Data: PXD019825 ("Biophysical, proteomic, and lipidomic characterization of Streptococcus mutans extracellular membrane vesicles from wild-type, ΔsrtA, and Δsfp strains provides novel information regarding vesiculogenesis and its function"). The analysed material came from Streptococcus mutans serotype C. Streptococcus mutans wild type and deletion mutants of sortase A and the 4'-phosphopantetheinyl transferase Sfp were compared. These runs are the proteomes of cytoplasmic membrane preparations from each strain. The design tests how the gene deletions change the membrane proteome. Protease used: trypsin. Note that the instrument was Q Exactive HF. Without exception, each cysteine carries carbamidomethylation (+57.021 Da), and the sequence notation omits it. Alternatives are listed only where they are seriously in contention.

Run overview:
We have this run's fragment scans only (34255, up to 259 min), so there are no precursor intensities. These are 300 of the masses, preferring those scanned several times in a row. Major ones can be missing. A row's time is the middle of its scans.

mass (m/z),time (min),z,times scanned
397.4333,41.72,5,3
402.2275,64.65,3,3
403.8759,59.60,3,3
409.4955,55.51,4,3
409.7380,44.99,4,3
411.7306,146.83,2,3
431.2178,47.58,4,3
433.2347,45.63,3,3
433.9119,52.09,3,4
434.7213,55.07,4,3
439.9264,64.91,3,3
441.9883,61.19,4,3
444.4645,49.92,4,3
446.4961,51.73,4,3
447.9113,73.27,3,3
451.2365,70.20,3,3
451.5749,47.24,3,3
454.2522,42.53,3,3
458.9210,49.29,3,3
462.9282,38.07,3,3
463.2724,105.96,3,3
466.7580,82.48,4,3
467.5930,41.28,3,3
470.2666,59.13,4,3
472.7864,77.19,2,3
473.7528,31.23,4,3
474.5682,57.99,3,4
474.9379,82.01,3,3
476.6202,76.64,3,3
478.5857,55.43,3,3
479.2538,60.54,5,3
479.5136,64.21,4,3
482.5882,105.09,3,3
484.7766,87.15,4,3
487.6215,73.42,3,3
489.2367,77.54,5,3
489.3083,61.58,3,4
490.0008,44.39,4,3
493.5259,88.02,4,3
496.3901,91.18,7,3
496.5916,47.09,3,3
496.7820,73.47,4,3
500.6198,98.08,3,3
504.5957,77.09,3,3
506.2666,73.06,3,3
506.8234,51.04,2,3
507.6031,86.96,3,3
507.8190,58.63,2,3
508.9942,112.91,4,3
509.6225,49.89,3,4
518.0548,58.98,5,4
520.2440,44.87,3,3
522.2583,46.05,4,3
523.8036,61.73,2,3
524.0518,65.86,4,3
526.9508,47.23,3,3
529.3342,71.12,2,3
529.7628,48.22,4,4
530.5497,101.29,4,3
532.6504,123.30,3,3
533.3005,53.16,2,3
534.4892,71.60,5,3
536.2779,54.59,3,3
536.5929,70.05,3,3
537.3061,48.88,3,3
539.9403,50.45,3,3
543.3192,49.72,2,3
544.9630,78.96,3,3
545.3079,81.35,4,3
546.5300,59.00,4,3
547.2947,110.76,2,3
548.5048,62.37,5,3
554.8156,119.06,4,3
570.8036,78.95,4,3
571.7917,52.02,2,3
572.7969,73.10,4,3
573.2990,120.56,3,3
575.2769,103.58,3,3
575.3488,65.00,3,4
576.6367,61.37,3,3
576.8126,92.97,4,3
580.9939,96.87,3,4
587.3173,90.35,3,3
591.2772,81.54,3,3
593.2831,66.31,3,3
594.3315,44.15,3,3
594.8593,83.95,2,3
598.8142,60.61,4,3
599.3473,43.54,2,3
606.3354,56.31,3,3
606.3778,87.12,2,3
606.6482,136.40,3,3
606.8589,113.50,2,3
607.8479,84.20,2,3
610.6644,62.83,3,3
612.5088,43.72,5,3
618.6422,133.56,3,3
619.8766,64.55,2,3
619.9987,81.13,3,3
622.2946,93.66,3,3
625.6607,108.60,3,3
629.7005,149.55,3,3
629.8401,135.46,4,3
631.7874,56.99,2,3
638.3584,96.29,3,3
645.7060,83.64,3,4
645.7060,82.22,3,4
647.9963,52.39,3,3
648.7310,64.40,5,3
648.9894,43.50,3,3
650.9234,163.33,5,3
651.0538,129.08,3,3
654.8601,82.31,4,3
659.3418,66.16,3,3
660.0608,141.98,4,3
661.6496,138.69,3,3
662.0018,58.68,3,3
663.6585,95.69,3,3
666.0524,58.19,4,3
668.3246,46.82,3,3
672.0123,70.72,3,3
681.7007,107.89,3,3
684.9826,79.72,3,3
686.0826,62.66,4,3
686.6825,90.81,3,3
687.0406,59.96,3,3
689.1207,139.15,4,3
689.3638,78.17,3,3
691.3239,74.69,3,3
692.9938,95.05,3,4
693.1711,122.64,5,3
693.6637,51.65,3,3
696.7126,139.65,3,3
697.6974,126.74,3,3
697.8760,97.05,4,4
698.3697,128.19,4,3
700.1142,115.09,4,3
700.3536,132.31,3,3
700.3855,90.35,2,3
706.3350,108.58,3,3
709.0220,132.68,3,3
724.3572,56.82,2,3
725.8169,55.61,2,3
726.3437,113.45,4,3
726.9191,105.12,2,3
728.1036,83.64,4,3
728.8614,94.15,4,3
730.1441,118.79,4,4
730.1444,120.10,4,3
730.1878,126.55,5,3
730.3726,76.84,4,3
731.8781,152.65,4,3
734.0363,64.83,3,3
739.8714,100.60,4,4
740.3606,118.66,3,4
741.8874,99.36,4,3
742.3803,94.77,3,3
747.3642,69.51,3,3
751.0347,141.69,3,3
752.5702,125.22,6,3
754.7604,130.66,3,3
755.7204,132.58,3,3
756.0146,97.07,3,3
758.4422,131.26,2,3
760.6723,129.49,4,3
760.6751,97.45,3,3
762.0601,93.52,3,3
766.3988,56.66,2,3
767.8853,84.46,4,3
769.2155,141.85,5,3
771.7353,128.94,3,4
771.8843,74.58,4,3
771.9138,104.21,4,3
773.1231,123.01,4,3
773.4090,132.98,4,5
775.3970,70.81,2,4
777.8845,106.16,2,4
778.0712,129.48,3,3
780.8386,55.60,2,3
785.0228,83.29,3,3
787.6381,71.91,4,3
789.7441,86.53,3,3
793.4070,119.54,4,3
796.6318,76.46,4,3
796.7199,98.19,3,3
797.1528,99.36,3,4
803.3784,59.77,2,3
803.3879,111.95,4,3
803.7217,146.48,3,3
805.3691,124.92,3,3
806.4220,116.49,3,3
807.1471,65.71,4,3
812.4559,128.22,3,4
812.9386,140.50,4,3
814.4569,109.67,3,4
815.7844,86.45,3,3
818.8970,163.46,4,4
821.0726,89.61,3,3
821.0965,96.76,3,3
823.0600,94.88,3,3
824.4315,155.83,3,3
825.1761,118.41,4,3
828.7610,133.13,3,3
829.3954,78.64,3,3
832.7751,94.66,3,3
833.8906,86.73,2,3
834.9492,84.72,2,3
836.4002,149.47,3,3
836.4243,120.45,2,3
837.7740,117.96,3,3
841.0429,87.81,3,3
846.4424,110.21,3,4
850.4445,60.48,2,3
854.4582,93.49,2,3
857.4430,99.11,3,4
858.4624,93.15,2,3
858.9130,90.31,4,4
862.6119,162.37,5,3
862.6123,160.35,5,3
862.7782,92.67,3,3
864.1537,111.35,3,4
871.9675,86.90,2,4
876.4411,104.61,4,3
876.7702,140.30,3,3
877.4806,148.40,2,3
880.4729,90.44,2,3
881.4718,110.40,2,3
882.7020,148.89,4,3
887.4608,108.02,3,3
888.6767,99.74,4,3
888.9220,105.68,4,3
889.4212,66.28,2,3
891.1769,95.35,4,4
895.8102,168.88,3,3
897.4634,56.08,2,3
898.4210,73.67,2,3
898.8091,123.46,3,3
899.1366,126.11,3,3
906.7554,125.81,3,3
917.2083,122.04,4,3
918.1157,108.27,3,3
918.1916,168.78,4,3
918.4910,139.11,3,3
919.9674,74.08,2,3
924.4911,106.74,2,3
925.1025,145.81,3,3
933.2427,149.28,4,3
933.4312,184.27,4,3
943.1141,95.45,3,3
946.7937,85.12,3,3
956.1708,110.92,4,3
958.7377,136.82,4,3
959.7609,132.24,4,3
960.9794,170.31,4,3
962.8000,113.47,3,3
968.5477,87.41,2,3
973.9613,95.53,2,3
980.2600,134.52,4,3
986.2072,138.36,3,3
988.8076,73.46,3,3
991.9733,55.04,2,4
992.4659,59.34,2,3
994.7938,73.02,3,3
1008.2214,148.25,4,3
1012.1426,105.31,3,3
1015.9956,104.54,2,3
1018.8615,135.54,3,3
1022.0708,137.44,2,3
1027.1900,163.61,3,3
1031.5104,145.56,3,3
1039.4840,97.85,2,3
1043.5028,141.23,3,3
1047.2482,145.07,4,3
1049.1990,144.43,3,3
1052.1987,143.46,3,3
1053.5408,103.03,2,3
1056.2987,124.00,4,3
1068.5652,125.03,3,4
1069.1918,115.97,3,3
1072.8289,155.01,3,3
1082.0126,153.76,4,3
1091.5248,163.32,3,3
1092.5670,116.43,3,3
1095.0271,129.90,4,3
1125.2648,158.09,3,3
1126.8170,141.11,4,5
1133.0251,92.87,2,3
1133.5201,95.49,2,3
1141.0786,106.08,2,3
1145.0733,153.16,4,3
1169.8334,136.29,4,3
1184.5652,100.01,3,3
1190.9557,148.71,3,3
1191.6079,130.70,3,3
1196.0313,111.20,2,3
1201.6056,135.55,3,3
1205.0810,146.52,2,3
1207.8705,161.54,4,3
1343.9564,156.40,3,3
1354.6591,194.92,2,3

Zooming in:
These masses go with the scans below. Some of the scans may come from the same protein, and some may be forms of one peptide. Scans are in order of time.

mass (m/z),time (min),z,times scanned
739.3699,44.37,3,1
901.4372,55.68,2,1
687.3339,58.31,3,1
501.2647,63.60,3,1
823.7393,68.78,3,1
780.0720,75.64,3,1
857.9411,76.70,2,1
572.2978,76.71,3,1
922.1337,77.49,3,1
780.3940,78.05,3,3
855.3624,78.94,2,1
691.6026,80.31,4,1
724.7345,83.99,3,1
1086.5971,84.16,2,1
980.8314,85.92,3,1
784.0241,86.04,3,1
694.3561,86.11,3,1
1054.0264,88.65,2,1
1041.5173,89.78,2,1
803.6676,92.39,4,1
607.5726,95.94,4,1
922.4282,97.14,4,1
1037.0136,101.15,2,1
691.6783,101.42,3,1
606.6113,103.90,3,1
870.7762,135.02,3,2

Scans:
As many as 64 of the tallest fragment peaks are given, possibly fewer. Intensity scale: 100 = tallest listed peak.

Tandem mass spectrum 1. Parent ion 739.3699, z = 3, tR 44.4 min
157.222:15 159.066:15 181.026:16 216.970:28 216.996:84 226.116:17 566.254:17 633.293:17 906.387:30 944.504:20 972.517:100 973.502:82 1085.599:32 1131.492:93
Plausible peptides:
* RSLSISQAELPQTGDNNETR [60%]
Source protein: Dextranase (dexA, Q54443), if the peptide is right
Peak labels:
| m/z | ion |
|---|---|
| 633.293 | y5 |
| 906.387 | y8 |
| 1131.492 | y10 |
| 566.254 | y10^2+ |
| 972.517 | b9 |
| 1085.599 | b10 |
| 226.116 | internal PQ |

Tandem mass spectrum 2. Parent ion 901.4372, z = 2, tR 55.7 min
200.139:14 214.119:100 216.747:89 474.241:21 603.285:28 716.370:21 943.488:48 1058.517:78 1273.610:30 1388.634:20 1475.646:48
Plausible peptides:
* VNISDSQN(+0.98)NILEQGNR [95%]
Source protein: Dextranase (dexA, Q54443)
Peak labels:
| m/z | ion |
|---|---|
| 474.241 | y4 |
| 603.285 | y5 |
| 716.370 | y6 |
| 943.488 | y8 |
| 1058.517 | y9 |
| 1273.610 | y11 |
| 1388.634 | y12 |
| 1475.646 | y13 |
| 214.119 | b2 |

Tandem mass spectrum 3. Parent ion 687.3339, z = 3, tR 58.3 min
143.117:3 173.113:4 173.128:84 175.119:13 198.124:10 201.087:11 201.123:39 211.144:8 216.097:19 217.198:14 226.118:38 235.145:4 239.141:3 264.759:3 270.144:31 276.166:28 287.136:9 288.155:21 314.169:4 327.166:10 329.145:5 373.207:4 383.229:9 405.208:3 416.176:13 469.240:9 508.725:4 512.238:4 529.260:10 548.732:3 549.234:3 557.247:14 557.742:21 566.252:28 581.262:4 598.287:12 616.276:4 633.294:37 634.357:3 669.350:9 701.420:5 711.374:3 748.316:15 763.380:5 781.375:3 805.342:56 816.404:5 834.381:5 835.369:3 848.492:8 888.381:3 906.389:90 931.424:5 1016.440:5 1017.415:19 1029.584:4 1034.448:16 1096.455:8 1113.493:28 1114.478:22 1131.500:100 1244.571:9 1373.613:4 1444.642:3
Plausible peptides:
* SLSISQAELPQTGDNNETR [99%]
Source protein: Dextranase (dexA, Q54443)
Peak labels:
| m/z | ion |
|---|---|
| 175.119 | y1 |
| 276.166 | y2 |
| 405.208 | y3 |
| 633.294 | y5 |
| 748.316 | y6 |
| 805.342 | y7 |
| 906.389 | y8 |
| 1034.448 | y9 |
| 1131.500 | y10 |
| 566.252 | y10^2+ |
| 201.123 | b2 |
| 288.155 | b3 |
| 816.404 | b8 |
| 888.381 | y8-18 |
| 1016.440 | y9-18 |
| 1017.415 | y9-17 |
| 508.725 | y9-18^2+ |
| 1113.493 | y10-18 |
| 1114.478 | y10-17 |
| 557.247 | y10-18^2+ |
| 557.742 | y10-17^2+ |
| 270.144 | b3-18 |
| 383.229 | b4-18 |
| 669.350 | b7-18 |
| 173.128 | a2 |
| 198.124 | internal PQ-28 |
| 201.087 | internal AE |
| 211.144 | internal LP |
| 216.097 | internal SQ |
| 226.118 | internal PQ |
| 287.136 | internal SQA |
| 314.169 | internal AEL |
| 327.166 | internal PQT |
| 329.145 | internal QAE |
| 416.176 | internal SQAE |

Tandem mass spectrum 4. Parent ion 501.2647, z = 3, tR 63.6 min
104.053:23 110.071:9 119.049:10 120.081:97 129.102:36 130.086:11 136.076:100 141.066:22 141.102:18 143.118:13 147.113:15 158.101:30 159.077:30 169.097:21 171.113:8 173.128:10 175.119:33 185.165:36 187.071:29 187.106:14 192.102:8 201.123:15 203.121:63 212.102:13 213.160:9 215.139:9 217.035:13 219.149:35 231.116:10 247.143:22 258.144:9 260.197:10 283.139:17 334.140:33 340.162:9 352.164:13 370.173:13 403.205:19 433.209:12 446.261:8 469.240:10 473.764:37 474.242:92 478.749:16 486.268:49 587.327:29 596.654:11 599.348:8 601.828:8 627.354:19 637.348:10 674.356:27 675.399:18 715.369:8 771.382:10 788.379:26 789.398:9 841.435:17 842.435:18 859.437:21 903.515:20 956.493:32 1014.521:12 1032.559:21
Plausible peptides:
* GEFVIPANSLANNR [99%]
Source protein: Dextranase (dexA, Q54443)
Peak labels:
| m/z | ion |
|---|---|
| 175.119 | y1 |
| 403.205 | y3 |
| 474.242 | y4 |
| 587.327 | y5 |
| 674.356 | y6 |
| 859.437 | y8 |
| 956.493 | y9 |
| 478.749 | y9^2+ |
| 187.071 | b2 |
| 334.140 | b3 |
| 433.209 | b4 |
| 771.382 | y7-17 |
| 841.435 | y8-18 |
| 159.077 | a2 |
| 283.139 | internal PAN |
| 370.173 | internal PANS |
| 120.081 | imm F |
| 842.435 | y8-18 iso1 |
Looks chimeric with: MVAGLEDITKGELK (3+, m/z 501.94): y1 147.113, b2 231.116, y2 260.197, y4 446.261, y6 675.399, y8 903.515, y9 1032.559

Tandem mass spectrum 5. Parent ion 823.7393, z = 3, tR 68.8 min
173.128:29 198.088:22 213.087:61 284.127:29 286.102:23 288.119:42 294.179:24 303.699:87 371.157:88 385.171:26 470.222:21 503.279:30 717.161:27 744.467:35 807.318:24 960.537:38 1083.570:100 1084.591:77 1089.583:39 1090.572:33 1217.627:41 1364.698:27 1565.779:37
Plausible peptides:
* SAETVDSTINSFQETDLKVQEK [90%]
Source protein: Dextranase (dexA, Q54443)
Peak labels:
| m/z | ion |
|---|---|
| 503.279 | y4 |
| 744.467 | y6 |
| 960.537 | y8 |
| 1089.583 | y9 |
| 1217.627 | y10 |
| 1364.698 | y11 |
| 1565.779 | y13 |
| 288.119 | b3 |
| 371.157 | b4-18 |
| 470.222 | b5-18 |

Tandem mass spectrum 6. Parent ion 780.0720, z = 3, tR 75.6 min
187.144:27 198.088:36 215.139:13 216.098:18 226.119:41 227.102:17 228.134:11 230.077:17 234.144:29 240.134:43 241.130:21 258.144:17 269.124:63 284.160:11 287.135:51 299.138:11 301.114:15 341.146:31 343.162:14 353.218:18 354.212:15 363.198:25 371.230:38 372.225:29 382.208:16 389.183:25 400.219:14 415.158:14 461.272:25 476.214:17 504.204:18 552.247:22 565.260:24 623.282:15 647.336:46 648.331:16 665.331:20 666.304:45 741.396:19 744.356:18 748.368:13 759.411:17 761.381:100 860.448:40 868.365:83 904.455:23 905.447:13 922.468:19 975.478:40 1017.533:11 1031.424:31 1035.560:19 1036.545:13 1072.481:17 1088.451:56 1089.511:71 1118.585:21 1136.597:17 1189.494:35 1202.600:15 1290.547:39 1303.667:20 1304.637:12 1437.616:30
Plausible peptides:
* EKLPQYYLTLNDVNGENISK [99%]
Source protein: Dextranase (dexA, Q54443)
Peak labels:
| m/z | ion |
|---|---|
| 234.144 | y2 |
| 461.272 | y4 |
| 647.336 | y6 |
| 761.381 | y7 |
| 860.448 | y8 |
| 975.478 | y9 |
| 1089.511 | y10 |
| 1202.600 | y11 |
| 1303.667 | y12 |
| 258.144 | b2 |
| 371.230 | b3 |
| 759.411 | b6 |
| 922.468 | b7 |
| 1035.560 | b8 |
| 1136.597 | b9 |
| 744.356 | y7-17 |
| 1072.481 | y10-17 |
| 240.134 | b2-18 |
| 353.218 | b3-18 |
| 741.396 | b6-18 |
| 904.455 | b7-18 |
| 905.447 | b7-17 |
| 1017.533 | b8-18 |
| 1118.585 | b9-18 |
| 187.144 | internal LT-28 |
| 215.139 | internal LT |
| 226.119 | internal PQ |
| 228.134 | internal LN |
| 230.077 | internal ND |
| 301.114 | internal NGE |
| 343.162 | internal LND |
| 389.183 | internal PQY |
| 415.158 | internal NGEN |
| 552.247 | internal PQYY |
| 665.331 | internal PQYYL |
Looks chimeric with: GGTAIPENYFTTGYSDTSDTSR (3+, m/z 780.68): b3 216.098, b4 287.135, y3 363.198, b5 400.219, y5 565.260, y6 666.304, y8 868.365, y9 1031.424, y10 1088.451, y11 1189.494, y12 1290.547, y13 1437.616

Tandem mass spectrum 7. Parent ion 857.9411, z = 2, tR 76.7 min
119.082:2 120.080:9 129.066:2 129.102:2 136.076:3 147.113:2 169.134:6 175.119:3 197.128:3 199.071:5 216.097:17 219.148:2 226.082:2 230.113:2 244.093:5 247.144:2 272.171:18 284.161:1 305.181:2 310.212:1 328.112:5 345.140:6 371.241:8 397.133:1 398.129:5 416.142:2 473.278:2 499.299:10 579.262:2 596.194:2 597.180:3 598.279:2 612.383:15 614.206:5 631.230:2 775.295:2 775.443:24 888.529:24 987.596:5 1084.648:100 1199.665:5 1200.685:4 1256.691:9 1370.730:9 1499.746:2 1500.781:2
Plausible peptides:
* TNENGDPVLYIQVPR [99%]
Source protein: Dextranase (dexA, Q54443)
Peak labels:
| m/z | ion |
|---|---|
| 175.119 | y1 |
| 272.171 | y2 |
| 371.241 | y3 |
| 499.299 | y4 |
| 612.383 | y5 |
| 775.443 | y6 |
| 888.529 | y7 |
| 987.596 | y8 |
| 1084.648 | y9 |
| 1199.665 | y10 |
| 1256.691 | y11 |
| 1370.730 | y12 |
| 216.097 | b2 |
| 345.140 | b3 |
| 631.230 | b6 |
| 199.071 | b2-17 |
| 328.112 | b3-17 |
| 614.206 | b6-17 |
| 169.134 | internal PV-28 |
| 197.128 | internal PV |
| 226.082 | internal NE-18 |
| 244.093 | internal NE |
| 310.212 | internal PVL |
| 416.142 | internal ENGD |
| 473.278 | internal PVLY |
| 136.076 | imm Y |

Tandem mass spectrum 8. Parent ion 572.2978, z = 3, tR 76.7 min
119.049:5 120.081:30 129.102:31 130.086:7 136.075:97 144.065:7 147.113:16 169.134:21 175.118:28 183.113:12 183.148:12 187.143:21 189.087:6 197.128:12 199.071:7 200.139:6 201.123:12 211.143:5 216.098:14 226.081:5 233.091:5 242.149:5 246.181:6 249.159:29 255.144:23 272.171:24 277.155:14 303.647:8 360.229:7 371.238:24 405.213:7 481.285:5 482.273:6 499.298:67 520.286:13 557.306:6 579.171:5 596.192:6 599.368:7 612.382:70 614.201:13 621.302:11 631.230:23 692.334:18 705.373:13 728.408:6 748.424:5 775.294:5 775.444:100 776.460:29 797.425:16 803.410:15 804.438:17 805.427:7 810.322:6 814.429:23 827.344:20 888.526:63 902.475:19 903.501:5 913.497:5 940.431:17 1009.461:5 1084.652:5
The same neutral mass as scan 7, at another charge and at about the same time. The peaks in common include that scan's y1, y2, y3, y4, y5, y6, y7 and y9.
Plausible peptides:
* TNENGDPVLYIQVPR [99%]
Source protein: Dextranase (dexA, Q54443)
Peak labels:
| m/z | ion |
|---|---|
| 175.118 | y1 |
| 272.171 | y2 |
| 371.238 | y3 |
| 499.298 | y4 |
| 612.382 | y5 |
| 775.444 | y6 |
| 888.526 | y7 |
| 1084.652 | y9 |
| 216.098 | b2 |
| 631.230 | b6 |
| 827.344 | b8 |
| 940.431 | b9 |
| 255.144 | y2-17 |
| 481.285 | y4-18 |
| 482.273 | y4-17 |
| 199.071 | b2-17 |
| 614.201 | b6-17 |
| 810.322 | b8-17 |
| 169.134 | internal PV-28 |
| 197.128 | internal PV |
| 242.149 | internal IQ |
| 249.159 | internal LY-28 |
| 277.155 | internal LY |
| 405.213 | internal YIQ |
| 136.075 | imm Y |
Looks chimeric with: RVLVMESVADELVEK (3+, m/z 572.98): y1 147.113, b5 599.368, b6 728.408, y7 803.410, y8 902.475

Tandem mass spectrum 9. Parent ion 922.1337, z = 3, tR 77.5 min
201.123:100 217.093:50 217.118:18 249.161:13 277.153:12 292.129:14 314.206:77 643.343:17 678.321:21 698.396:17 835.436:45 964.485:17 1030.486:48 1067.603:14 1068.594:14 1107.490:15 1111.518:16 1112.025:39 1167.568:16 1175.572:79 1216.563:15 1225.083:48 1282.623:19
Plausible peptides:
* SLIVGAYMEEPKFDDNRVPLNGAAR with an M+2 precursor [80%]
* SLIVGAYMEEPKFDDN(+0.98)RVPLNGAAR with an M+1 precursor [10%]
Deamidation and a 13C precursor both add about 1 Da.
Source protein: Dextranase (dexA, Q54443)
Peak labels, assuming the first:
| m/z | ion |
|---|---|
| 698.396 | y7 |
| 1067.603 | y10 |
| 1111.518 | y19^2+ |
| 1175.572 | y21^2+ |
| 1225.083 | y22^2+ |
| 201.123 | b2 |
| 314.206 | b3 |
| 835.436 | b8 |
| 964.485 | b9 |
| 1216.563 | y22-17^2+ |
| 292.129 | internal GAY |
| 1112.025 | y19^2+ iso1 |

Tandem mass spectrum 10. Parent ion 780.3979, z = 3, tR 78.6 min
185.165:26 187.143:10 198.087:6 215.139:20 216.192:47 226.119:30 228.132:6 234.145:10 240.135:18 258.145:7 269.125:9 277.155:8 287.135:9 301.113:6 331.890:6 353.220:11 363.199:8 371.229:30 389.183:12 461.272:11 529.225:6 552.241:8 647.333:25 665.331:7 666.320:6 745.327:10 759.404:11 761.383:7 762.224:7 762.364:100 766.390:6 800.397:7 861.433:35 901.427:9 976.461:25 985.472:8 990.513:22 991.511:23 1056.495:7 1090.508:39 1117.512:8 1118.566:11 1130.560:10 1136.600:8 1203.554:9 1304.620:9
Compared with scan 6, the neutral mass is about 0.98 Da heavier. The peaks in common include that scan's b2, b3, b6, b9, y2, y4 and y6. Moved by the same mass: that scan's y7 to 762.364, y8 to 861.433, y9 to 976.461, y10 to 1090.508.
Plausible peptides:
* EKLPQYYLTLNDVN(+0.98)GENISK [99%]
Source protein: Dextranase (dexA, Q54443)
Peak labels:
| m/z | ion |
|---|---|
| 234.145 | y2 |
| 461.272 | y4 |
| 647.333 | y6 |
| 762.364 | y7 |
| 861.433 | y8 |
| 976.461 | y9 |
| 1090.508 | y10 |
| 258.145 | b2 |
| 371.229 | b3 |
| 759.404 | b6 |
| 1136.600 | b9 |
| 240.135 | b2-18 |
| 353.220 | b3-18 |
| 187.143 | internal LT-28 |
| 215.139 | internal LT |
| 226.119 | internal PQ |
| 228.132 | internal LN |
| 277.155 | internal YL |
| 301.113 | internal GEN |
| 389.183 | internal PQY |
| 665.331 | internal PQYYL |

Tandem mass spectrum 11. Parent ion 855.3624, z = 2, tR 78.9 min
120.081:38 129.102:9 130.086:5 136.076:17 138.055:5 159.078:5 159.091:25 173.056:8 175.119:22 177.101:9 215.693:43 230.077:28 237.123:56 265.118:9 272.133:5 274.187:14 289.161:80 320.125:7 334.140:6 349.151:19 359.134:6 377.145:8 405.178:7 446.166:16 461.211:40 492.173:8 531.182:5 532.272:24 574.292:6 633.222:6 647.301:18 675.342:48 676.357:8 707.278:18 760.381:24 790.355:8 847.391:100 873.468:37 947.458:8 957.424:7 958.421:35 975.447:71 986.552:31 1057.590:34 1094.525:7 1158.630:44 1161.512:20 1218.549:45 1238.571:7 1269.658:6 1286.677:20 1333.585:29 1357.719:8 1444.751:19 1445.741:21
Plausible peptides:
* N(+0.98)GGFDGWQGDTIGDNR [98%]
Source protein: Dextranase (dexA, Q54443)
Peak labels:
| m/z | ion |
|---|---|
| 175.119 | y1 |
| 289.161 | y2 |
| 461.211 | y4 |
| 574.292 | y5 |
| 675.342 | y6 |
| 847.391 | y8 |
| 975.447 | y9 |
| 1161.512 | y10 |
| 1218.549 | y11 |
| 1333.585 | y12 |
| 173.056 | b2 |
| 230.077 | b3 |
| 377.145 | b4 |
| 492.173 | b5 |
| 272.133 | y2-17 |
| 957.424 | y9-18 |
| 958.421 | y9-17 |
| 359.134 | b4-18 |
| 531.182 | b6-18 |
| 349.151 | a4 |
| 320.125 | internal GFD |
| 120.081 | imm F |
| 159.091 | imm W |

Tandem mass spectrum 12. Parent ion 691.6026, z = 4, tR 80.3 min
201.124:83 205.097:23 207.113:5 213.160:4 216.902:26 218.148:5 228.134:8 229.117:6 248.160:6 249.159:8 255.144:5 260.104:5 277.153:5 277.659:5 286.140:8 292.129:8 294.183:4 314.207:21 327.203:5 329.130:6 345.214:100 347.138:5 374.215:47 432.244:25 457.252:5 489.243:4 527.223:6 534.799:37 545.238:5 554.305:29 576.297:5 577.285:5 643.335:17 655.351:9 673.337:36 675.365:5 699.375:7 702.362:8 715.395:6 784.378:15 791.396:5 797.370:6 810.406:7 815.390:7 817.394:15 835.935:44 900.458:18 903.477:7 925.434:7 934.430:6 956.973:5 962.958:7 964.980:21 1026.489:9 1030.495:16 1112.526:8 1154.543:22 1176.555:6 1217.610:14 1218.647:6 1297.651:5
Plausible peptides:
* SLIVGAYMEEPKFDDNRVPLN(+0.98)GAAR [90%]
Source protein: Dextranase (dexA, Q54443)
Peak labels:
| m/z | ion |
|---|---|
| 374.215 | y4 |
| 489.243 | y5 |
| 699.375 | y7 |
| 534.799 | y10^2+ |
| 835.935 | y15^2+ |
| 900.458 | y16^2+ |
| 964.980 | y17^2+ |
| 1030.495 | y18^2+ |
| 784.378 | y21^3+ |
| 817.394 | y22^3+ |
| 201.124 | b2 |
| 314.207 | b3 |
| 228.134 | internal VGA |
| 286.140 | internal LN(+0.98)G |
| 292.129 | internal GAY |

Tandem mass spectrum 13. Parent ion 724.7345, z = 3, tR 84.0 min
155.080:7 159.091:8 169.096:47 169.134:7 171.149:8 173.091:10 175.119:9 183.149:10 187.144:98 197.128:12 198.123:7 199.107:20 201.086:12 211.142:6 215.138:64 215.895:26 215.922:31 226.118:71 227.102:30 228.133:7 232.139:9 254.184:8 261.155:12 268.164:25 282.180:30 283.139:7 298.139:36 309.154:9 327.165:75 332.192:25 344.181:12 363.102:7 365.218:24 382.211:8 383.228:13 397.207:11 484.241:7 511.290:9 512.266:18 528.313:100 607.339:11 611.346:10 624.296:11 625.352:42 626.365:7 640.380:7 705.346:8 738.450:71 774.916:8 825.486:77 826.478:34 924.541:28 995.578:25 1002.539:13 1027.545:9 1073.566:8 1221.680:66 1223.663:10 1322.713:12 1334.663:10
Plausible peptides:
* TLEPAIPQTPEAVSPLPVANK [99%]
Source protein: Dextranase (dexA, Q54443)
Peak labels:
| m/z | ion |
|---|---|
| 261.155 | y2 |
| 332.192 | y3 |
| 528.313 | y5 |
| 738.450 | y7 |
| 825.486 | y8 |
| 924.541 | y9 |
| 995.578 | y10 |
| 1221.680 | y12 |
| 611.346 | y12^2+ |
| 1322.713 | y13 |
| 215.138 | b2 |
| 344.181 | b3 |
| 512.266 | b5 |
| 625.352 | b6 |
| 511.290 | y5-17 |
| 197.128 | b2-18 |
| 607.339 | b6-18 |
| 187.144 | a2 |
| 169.096 | internal PA |
| 173.091 | internal EA-28 |
| 183.149 | internal IP-28 |
| 198.123 | internal PQ-28 |
| 199.107 | internal TP |
| 201.086 | internal EA |
| 211.142 | internal IP |
| 226.118 | internal PQ |
| 227.102 | internal EP |
| 268.164 | internal PVA |
| 282.180 | internal PAI |
| 298.139 | internal EPA |
| 309.154 | internal PQT-18 |
| 327.165 | internal PQT |
| 397.207 | internal PEAV |
| 484.241 | internal PEAVS |
| 624.296 | internal PQTPEA |

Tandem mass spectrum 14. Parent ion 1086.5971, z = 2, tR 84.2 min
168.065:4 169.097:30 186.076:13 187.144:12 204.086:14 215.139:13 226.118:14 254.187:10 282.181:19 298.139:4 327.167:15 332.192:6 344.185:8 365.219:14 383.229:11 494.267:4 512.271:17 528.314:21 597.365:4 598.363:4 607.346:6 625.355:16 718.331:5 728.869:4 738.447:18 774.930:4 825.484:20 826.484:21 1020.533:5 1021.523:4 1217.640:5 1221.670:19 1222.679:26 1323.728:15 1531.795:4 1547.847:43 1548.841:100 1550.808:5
Same neutral mass as scan 13, in a different charge state and at about the same time. Shared peaks include scan 13's b3, b5, b6, y3, y5, y7, y8 and y12.
Plausible peptides:
* TLEPAIPQTPEAVSPLPVANK [99%]
Source protein: Dextranase (dexA, Q54443)
Peak labels:
| m/z | ion |
|---|---|
| 332.192 | y3 |
| 528.314 | y5 |
| 738.447 | y7 |
| 825.484 | y8 |
| 1221.670 | y12 |
| 1547.847 | y15 |
| 215.139 | b2 |
| 344.185 | b3 |
| 512.271 | b5 |
| 625.355 | b6 |
| 1531.795 | b15 |
| 494.267 | b5-18 |
| 607.346 | b6-18 |
| 187.144 | a2 |
| 282.181 | internal PAI |
| 298.139 | internal EPA |
| 327.167 | internal PQT |
| 826.484 | y8 iso1 |
| 1222.679 | y12 iso1 |

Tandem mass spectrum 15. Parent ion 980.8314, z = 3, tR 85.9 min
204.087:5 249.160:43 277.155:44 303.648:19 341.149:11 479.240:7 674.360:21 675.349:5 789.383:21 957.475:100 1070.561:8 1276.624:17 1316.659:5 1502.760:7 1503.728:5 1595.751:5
Plausible peptides:
* YLLPNESYTTQKGEFVIPAN(+0.98)SLANNR [50%]
Source protein: Dextranase (dexA, Q54443), if the peptide is right
Peak labels:
| m/z | ion |
|---|---|
| 674.360 | y6 |
| 789.383 | y7 |
| 957.475 | y9 |
| 479.240 | y9^2+ |
| 1070.561 | y10 |
| 1502.760 | y14 |
| 277.155 | b2 |
| 249.160 | a2 |

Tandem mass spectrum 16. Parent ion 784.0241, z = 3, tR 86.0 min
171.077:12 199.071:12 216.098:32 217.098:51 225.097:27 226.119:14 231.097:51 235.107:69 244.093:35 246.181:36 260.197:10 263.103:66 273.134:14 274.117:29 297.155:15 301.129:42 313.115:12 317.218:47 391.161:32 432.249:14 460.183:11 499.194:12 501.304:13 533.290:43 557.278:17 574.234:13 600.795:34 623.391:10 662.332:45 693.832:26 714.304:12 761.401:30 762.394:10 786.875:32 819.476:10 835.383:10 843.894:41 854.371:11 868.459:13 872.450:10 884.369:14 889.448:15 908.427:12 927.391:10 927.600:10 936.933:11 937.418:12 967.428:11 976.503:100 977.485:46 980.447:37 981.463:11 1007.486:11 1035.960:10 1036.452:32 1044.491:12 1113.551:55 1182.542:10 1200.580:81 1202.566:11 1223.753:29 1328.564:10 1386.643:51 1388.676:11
Plausible peptides:
* FDQSWNWWSHSQVETDAVK [99%]
Source protein: Dextranase (dexA, Q54443)
Peak labels:
| m/z | ion |
|---|---|
| 246.181 | y2 |
| 317.218 | y3 |
| 432.249 | y4 |
| 533.290 | y5 |
| 662.332 | y6 |
| 761.401 | y7 |
| 889.448 | y8 |
| 976.503 | y9 |
| 1113.551 | y10 |
| 557.278 | y10^2+ |
| 1200.580 | y11 |
| 600.795 | y11^2+ |
| 1386.643 | y12 |
| 693.832 | y12^2+ |
| 786.875 | y13^2+ |
| 843.894 | y14^2+ |
| 936.933 | y15^2+ |
| 980.447 | y16^2+ |
| 1044.491 | y17^2+ |
| 263.103 | b2 |
| 391.161 | b3 |
| 835.383 | y14-17^2+ |
| 1035.960 | y17-17^2+ |
| 460.183 | b4-18 |
| 235.107 | a2 |
| 216.098 | internal QS |
| 225.097 | internal SH |
| 231.097 | internal ET |
| 244.093 | internal DQ |
| 273.134 | internal WN-28 |
| 274.117 | internal SW |
| 301.129 | internal WN |
| 574.234 | internal SWNW |

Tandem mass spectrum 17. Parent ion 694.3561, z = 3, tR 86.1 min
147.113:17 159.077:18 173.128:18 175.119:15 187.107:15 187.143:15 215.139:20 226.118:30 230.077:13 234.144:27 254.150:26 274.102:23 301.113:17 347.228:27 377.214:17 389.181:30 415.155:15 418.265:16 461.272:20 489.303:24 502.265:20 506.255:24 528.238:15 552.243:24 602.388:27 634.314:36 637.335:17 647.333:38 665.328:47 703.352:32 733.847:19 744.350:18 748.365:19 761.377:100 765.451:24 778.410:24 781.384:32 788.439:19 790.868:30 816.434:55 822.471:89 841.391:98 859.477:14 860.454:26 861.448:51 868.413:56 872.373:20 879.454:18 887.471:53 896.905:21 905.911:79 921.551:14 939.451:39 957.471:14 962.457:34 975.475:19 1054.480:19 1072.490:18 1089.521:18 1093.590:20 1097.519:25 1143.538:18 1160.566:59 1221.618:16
Against scan 6, the neutral mass is about 257.15 Da lighter. Shared peaks include that scan's y2, y4, y6, y7, y8, y9 and y10. Shifted by that mass: that scan's b6 to 502.265 (b4 here), b7 to 665.328 (b5 here), b8 to 778.410 (b6 here), b9 to 879.454 (b7 here).
Plausible peptides:
* LPQYYLTLNDVNGENISK [99%]
Source protein: Dextranase (dexA, Q54443)
Peak labels:
| m/z | ion |
|---|---|
| 147.113 | y1 |
| 234.144 | y2 |
| 347.228 | y3 |
| 461.272 | y4 |
| 647.333 | y6 |
| 761.377 | y7 |
| 860.454 | y8 |
| 975.475 | y9 |
| 1089.521 | y10 |
| 502.265 | b4 |
| 665.328 | b5 |
| 778.410 | b6 |
| 879.454 | b7 |
| 1221.618 | b10 |
| 744.350 | y7-17 |
| 957.471 | y9-18 |
| 1072.490 | y10-17 |
| 781.384 | y14-18^2+ |
| 861.448 | b7-18 |
| 637.335 | a5 |
| 301.113 | internal NGE |
| 389.181 | internal PQY |
| 415.155 | internal NGEN |
| 552.243 | internal PQYY |
Looks chimeric with: AVNRDFLATGDVGYLAASIK (3+, m/z 694.38): y4 418.265, y5 489.303, y6 602.388, b6 703.352, y7 765.451, b7 816.434, y8 822.471, b8 887.471, y11 1093.590, b11 1160.566

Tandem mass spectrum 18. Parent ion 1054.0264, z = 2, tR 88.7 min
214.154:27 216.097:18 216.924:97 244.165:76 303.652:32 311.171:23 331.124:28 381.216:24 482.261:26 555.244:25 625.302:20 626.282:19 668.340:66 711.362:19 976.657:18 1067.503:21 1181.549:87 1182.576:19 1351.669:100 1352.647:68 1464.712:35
Plausible peptides:
* QLSQDALGINGDQVWTYAK [90%]
Source protein: Dextranase (dexA, Q54443)
Peak labels:
| m/z | ion |
|---|---|
| 381.216 | y3 |
| 482.261 | y4 |
| 668.340 | y5 |
| 1067.503 | y9 |
| 1181.549 | y10 |
| 1351.669 | y12 |
| 311.171 | b3-18 |
| 555.244 | b5-17 |
| 625.302 | b6-18 |
| 626.282 | b6-17 |
| 214.154 | a2 |
| 216.097 | internal SQ |
| 331.124 | internal SQD |

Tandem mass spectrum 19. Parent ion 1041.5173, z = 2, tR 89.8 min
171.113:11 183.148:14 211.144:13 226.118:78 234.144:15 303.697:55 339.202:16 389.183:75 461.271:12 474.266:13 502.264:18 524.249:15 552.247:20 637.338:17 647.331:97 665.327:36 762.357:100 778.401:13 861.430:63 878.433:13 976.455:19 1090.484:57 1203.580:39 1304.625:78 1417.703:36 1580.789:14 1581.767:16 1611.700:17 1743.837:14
Compared with scan 17, this peptide measures about 0.97 Da heavier. Shared peaks include that scan's b4, b5, b6, y2, y4 and y6. Moved by the same mass: scan 17's y7 to 762.357, y8 to 861.430, y9 to 976.455, y10 to 1090.484.
Plausible peptides:
* LPQYYLTLNDVN(+0.98)GENISK [99%]
Source protein: Dextranase (dexA, Q54443)
Peak labels:
| m/z | ion |
|---|---|
| 234.144 | y2 |
| 461.271 | y4 |
| 647.331 | y6 |
| 762.357 | y7 |
| 861.430 | y8 |
| 976.455 | y9 |
| 1090.484 | y10 |
| 1203.580 | y11 |
| 1304.625 | y12 |
| 1417.703 | y13 |
| 1580.789 | y14 |
| 1743.837 | y15 |
| 211.144 | b2 |
| 339.202 | b3 |
| 502.264 | b4 |
| 665.327 | b5 |
| 778.401 | b6 |
| 183.148 | a2 |
| 474.266 | a4 |
| 226.118 | internal PQ |
| 389.183 | internal PQY |
| 552.247 | internal PQYY |

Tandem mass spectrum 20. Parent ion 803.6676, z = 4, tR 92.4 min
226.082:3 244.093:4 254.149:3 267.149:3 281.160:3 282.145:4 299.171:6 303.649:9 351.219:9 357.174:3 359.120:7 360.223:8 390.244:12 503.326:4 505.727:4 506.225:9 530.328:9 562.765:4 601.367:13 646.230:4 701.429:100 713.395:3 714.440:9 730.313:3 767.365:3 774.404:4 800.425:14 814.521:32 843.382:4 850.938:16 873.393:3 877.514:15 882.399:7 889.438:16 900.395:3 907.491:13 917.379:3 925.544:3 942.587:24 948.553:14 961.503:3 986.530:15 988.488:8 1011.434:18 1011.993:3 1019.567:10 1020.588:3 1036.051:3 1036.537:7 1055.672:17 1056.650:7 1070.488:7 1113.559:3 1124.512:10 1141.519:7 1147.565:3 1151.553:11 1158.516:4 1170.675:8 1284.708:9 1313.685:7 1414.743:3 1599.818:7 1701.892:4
Plausible peptides:
* QAVDENKNEIVSALTGEENDLQLPTLSKR [50%]
* QAVDENKNELVSALTGEENDLQLPTLSKR [50%]
Leucine and isoleucine cannot be told apart here.
Source protein: Dextranase (dexA, Q54443)
Peak labels, assuming the first:
| m/z | ion |
|---|---|
| 390.244 | y3 |
| 503.326 | y4 |
| 701.429 | y6 |
| 351.219 | y6^2+ |
| 814.521 | y7 |
| 942.587 | y8 |
| 1055.672 | y9 |
| 1170.675 | y10 |
| 1284.708 | y11 |
| 1599.818 | y14 |
| 800.425 | y14^2+ |
| 850.938 | y15^2+ |
| 907.491 | y16^2+ |
| 986.530 | y18^2+ |
| 1036.051 | y19^2+ |
| 299.171 | b3 |
| 925.544 | y8-17 |
| 281.160 | b3-18 |
| 282.145 | b3-17 |
| 767.365 | b7-18 |
| 882.399 | b8-17 |
| 1011.434 | b9-17 |
| 505.727 | b9-18^2+ |
| 506.225 | b9-17^2+ |
| 1124.512 | b10-17 |
| 562.765 | b10-17^2+ |
| 1070.488 | b20-17^2+ |
| 226.082 | internal EN-18 |
| 244.093 | internal EN |
| 357.174 | internal NEI |
| 359.120 | internal DEN |

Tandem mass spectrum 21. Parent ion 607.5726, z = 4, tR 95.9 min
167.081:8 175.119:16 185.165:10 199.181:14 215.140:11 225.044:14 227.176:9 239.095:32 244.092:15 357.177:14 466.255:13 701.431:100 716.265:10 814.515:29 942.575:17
Plausible peptides:
* NEIVSALTGEENDLQLPTLSKR [45%]
* NELVSALTGEENDLQLPTLSKR [45%]
Leucine and isoleucine cannot be told apart here.
Source protein: Dextranase (dexA, Q54443)
Peak labels, assuming the first:
| m/z | ion |
|---|---|
| 175.119 | y1 |
| 701.431 | y6 |
| 814.515 | y7 |
| 942.575 | y8 |
| 244.092 | b2 |
| 357.177 | b3 |
| 215.140 | internal LT |

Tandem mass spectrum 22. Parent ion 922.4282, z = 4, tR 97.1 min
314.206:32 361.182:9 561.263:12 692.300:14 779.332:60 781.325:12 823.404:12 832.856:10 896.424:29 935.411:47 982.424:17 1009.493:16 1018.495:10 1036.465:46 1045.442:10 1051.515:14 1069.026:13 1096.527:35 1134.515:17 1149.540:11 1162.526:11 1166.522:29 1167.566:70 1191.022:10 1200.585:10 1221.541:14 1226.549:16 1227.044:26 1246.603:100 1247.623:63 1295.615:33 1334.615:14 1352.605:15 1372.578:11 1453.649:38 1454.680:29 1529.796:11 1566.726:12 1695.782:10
Plausible peptides:
* NEDGYENNKTPDEQTNLLVTYPLTGVSMAEADR with an M+2 precursor [30%]
* NEDGYENNKTPDEQTN(+0.98)LLVTYPLTGVSMAEADR with an M+1 precursor [15%]
* NEDGYEN(+0.98)NKTPDEQTNLLVTYPLTGVSMAEADR with an M+1 precursor [15%]
* NEDGYENN(+0.98)KTPDEQTNLLVTYPLTGVSMAEADR with an M+1 precursor [15%]
Deamidation and a 13C precursor both add about 1 Da.
Source protein: Dextranase (dexA, Q54443), if the peptide is right
Peak labels, assuming the first:
| m/z | ion |
|---|---|
| 361.182 | y3 |
| 561.263 | y5 |
| 692.300 | y6 |
| 779.332 | y7 |
| 935.411 | y9 |
| 1036.465 | y10 |
| 1149.540 | y11 |
| 1246.603 | y12 |
| 314.206 | internal LVT |

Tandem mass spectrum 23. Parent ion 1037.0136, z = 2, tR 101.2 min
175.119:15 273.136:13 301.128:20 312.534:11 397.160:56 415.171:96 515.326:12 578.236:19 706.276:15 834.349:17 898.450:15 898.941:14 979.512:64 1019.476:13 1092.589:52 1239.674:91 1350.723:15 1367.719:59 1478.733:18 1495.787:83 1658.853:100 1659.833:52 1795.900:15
Plausible peptides:
* NYHYQQFITAYENLLR [99%]
Source protein: Dextranase (dexA, Q54443)
Peak labels:
| m/z | ion |
|---|---|
| 175.119 | y1 |
| 515.326 | y4 |
| 979.512 | y8 |
| 1092.589 | y9 |
| 1239.674 | y10 |
| 1367.719 | y11 |
| 1495.787 | y12 |
| 1658.853 | y13 |
| 1795.900 | y14 |
| 898.450 | y14^2+ |
| 415.171 | b3 |
| 578.236 | b4 |
| 834.349 | b6 |
| 1350.723 | y11-17 |
| 1478.733 | y12-17 |
| 397.160 | b3-18 |
| 301.128 | internal YH |

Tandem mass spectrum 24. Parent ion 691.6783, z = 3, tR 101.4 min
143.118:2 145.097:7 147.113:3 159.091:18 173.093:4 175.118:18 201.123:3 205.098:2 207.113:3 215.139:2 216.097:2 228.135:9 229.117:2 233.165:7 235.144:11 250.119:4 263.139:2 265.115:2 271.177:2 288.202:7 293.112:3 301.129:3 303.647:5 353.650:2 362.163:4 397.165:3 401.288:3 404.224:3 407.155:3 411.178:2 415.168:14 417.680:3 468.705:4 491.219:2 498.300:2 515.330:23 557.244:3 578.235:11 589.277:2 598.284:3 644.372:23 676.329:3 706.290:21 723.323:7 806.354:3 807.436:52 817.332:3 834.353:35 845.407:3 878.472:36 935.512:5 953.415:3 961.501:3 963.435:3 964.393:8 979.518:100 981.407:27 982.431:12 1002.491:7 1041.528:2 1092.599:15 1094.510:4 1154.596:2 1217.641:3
Same neutral mass as scan 23, in a different charge state and at about the same time. The peaks in common include that scan's b3, b4, b6, y1, y4, y8 and y9.
Plausible peptides:
* NYHYQQFITAYENLLR [99%]
Source protein: Dextranase (dexA, Q54443)
Peak labels:
| m/z | ion |
|---|---|
| 175.118 | y1 |
| 288.202 | y2 |
| 401.288 | y3 |
| 515.330 | y4 |
| 644.372 | y5 |
| 807.436 | y6 |
| 404.224 | y6^2+ |
| 878.472 | y7 |
| 979.518 | y8 |
| 1092.599 | y9 |
| 415.168 | b3 |
| 578.235 | b4 |
| 706.290 | b5 |
| 353.650 | b5^2+ |
| 834.353 | b6 |
| 417.680 | b6^2+ |
| 491.219 | b7^2+ |
| 1094.510 | b8 |
| 598.284 | b9^2+ |
| 271.177 | y2-17 |
| 498.300 | y4-17 |
| 961.501 | y8-18 |
| 397.165 | b3-18 |
| 817.332 | b6-17 |
| 964.393 | b7-17 |
| 589.277 | b9-18^2+ |
| 250.119 | a2 |
| 806.354 | a6 |
| 145.097 | internal TA-28 |
| 173.093 | internal TA |
| 215.139 | internal IT |
| 228.135 | internal NL |
| 293.112 | internal YE |
| 301.129 | internal YH |
| 407.155 | internal YEN |
| 557.244 | internal HYQQ |

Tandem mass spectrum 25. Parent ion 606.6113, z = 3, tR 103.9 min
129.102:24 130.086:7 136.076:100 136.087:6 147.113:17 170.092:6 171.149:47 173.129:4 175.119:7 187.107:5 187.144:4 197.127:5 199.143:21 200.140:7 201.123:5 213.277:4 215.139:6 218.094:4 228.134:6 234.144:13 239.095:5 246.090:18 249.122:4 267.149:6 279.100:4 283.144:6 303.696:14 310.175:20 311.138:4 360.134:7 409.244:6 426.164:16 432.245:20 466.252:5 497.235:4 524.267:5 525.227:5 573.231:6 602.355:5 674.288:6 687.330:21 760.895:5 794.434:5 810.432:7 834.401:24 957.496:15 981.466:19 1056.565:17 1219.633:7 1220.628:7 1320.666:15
Plausible peptides:
* NMNINSYFFYDVYK [99%]
Source protein: Dextranase (dexA, Q54443)
Peak labels:
| m/z | ion |
|---|---|
| 147.113 | y1 |
| 310.175 | y2 |
| 409.244 | y3 |
| 524.267 | y4 |
| 687.330 | y5 |
| 834.401 | y6 |
| 981.466 | y7 |
| 246.090 | b2 |
| 360.134 | b3 |
| 674.288 | b6 |
| 129.102 | y1-18 |
| 130.086 | y1-17 |
| 218.094 | a2 |
| 200.140 | internal NI-28 |
| 228.134 | internal NI |
| 283.144 | internal YF-28 |
| 311.138 | internal YF |
| 426.164 | internal FYD |
| 573.231 | internal FFYD |
| 136.076 | imm Y |

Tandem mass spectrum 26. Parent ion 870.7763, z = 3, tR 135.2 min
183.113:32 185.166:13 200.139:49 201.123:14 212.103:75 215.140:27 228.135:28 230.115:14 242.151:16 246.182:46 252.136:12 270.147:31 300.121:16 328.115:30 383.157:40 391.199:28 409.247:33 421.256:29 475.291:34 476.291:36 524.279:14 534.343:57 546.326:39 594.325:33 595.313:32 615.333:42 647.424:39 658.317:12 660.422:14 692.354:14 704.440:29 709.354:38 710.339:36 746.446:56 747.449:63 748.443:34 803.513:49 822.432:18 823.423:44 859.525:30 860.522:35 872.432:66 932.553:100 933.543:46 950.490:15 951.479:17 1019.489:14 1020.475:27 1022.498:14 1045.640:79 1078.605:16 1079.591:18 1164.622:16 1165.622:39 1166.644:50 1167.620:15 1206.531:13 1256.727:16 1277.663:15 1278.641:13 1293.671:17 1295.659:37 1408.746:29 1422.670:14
Plausible peptides:
* QVYLTSPDDWLQSSMISLATQVK [90%]
Source protein: a variant or close relative of Dextranase (dexA, Q54443)
Peak labels:
| m/z | ion |
|---|---|
| 246.182 | y2 |
| 475.291 | y4 |
| 546.326 | y5 |
| 746.446 | y7 |
| 859.525 | y8 |
| 1164.622 | y11 |
| 228.135 | b2 |
| 391.199 | b3 |
| 692.354 | b6 |
| 421.256 | y8-18^2+ |
| 951.479 | y17-17^2+ |
| 200.139 | a2 |

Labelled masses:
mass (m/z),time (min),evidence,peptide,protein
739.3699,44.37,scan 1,RSLSISQAELPQTGDNNETR (uncertain),"dexA, if the peptide is right"
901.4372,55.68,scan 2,VNISDSQN(+0.98)NILEQGNR,dexA
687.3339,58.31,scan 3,SLSISQAELPQTGDNNETR,dexA
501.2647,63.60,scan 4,GEFVIPANSLANNR,dexA
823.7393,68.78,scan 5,SAETVDSTINSFQETDLKVQEK,dexA
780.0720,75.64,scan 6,EKLPQYYLTLNDVNGENISK,dexA
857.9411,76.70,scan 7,TNENGDPVLYIQVPR,dexA
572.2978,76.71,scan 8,TNENGDPVLYIQVPR,dexA
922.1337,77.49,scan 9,SLIVGAYMEEPKFDDNRVPLNGAAR with an M+2 precursor (uncertain),dexA
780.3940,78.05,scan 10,EKLPQYYLTLNDVN(+0.98)GENISK,dexA
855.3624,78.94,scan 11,N(+0.98)GGFDGWQGDTIGDNR,dexA
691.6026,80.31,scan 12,SLIVGAYMEEPKFDDNRVPLN(+0.98)GAAR,dexA
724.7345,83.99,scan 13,TLEPAIPQTPEAVSPLPVANK,dexA
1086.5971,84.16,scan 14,TLEPAIPQTPEAVSPLPVANK,dexA
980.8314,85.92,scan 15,YLLPNESYTTQKGEFVIPAN(+0.98)SLANNR (uncertain),"dexA, if the peptide is right"
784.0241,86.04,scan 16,FDQSWNWWSHSQVETDAVK,dexA
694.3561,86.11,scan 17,LPQYYLTLNDVNGENISK,dexA
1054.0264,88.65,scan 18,QLSQDALGINGDQVWTYAK,dexA
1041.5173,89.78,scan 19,LPQYYLTLNDVN(+0.98)GENISK,dexA
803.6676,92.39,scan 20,QAVDENKNEIVSALTGEENDLQLPTLSKR (I or L uncertain),dexA
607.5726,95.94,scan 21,NEIVSALTGEENDLQLPTLSKR (I or L uncertain),dexA
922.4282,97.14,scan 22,NEDGYENNKTPDEQTNLLVTYPLTGVSMAEADR with an M+2 precursor (only a guess),"dexA, if the peptide is right"
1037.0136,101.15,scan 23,NYHYQQFITAYENLLR,dexA
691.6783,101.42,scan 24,NYHYQQFITAYENLLR,dexA
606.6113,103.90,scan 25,NMNINSYFFYDVYK,dexA
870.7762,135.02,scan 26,QVYLTSPDDWLQSSMISLATQVK,a variant or close relative of dexA

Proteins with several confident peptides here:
- Scans 2, 3, 4, 5, 6, 7, 8, 9, 10, 11, 12, 13, 14, 16, 17, 18, 19, 20, 21, 23, 24, 25 and 26: 17 peptides of Dextranase (dexA, Q54443) or of its close relatives. Scans 1, 15 and 22 may belong here too.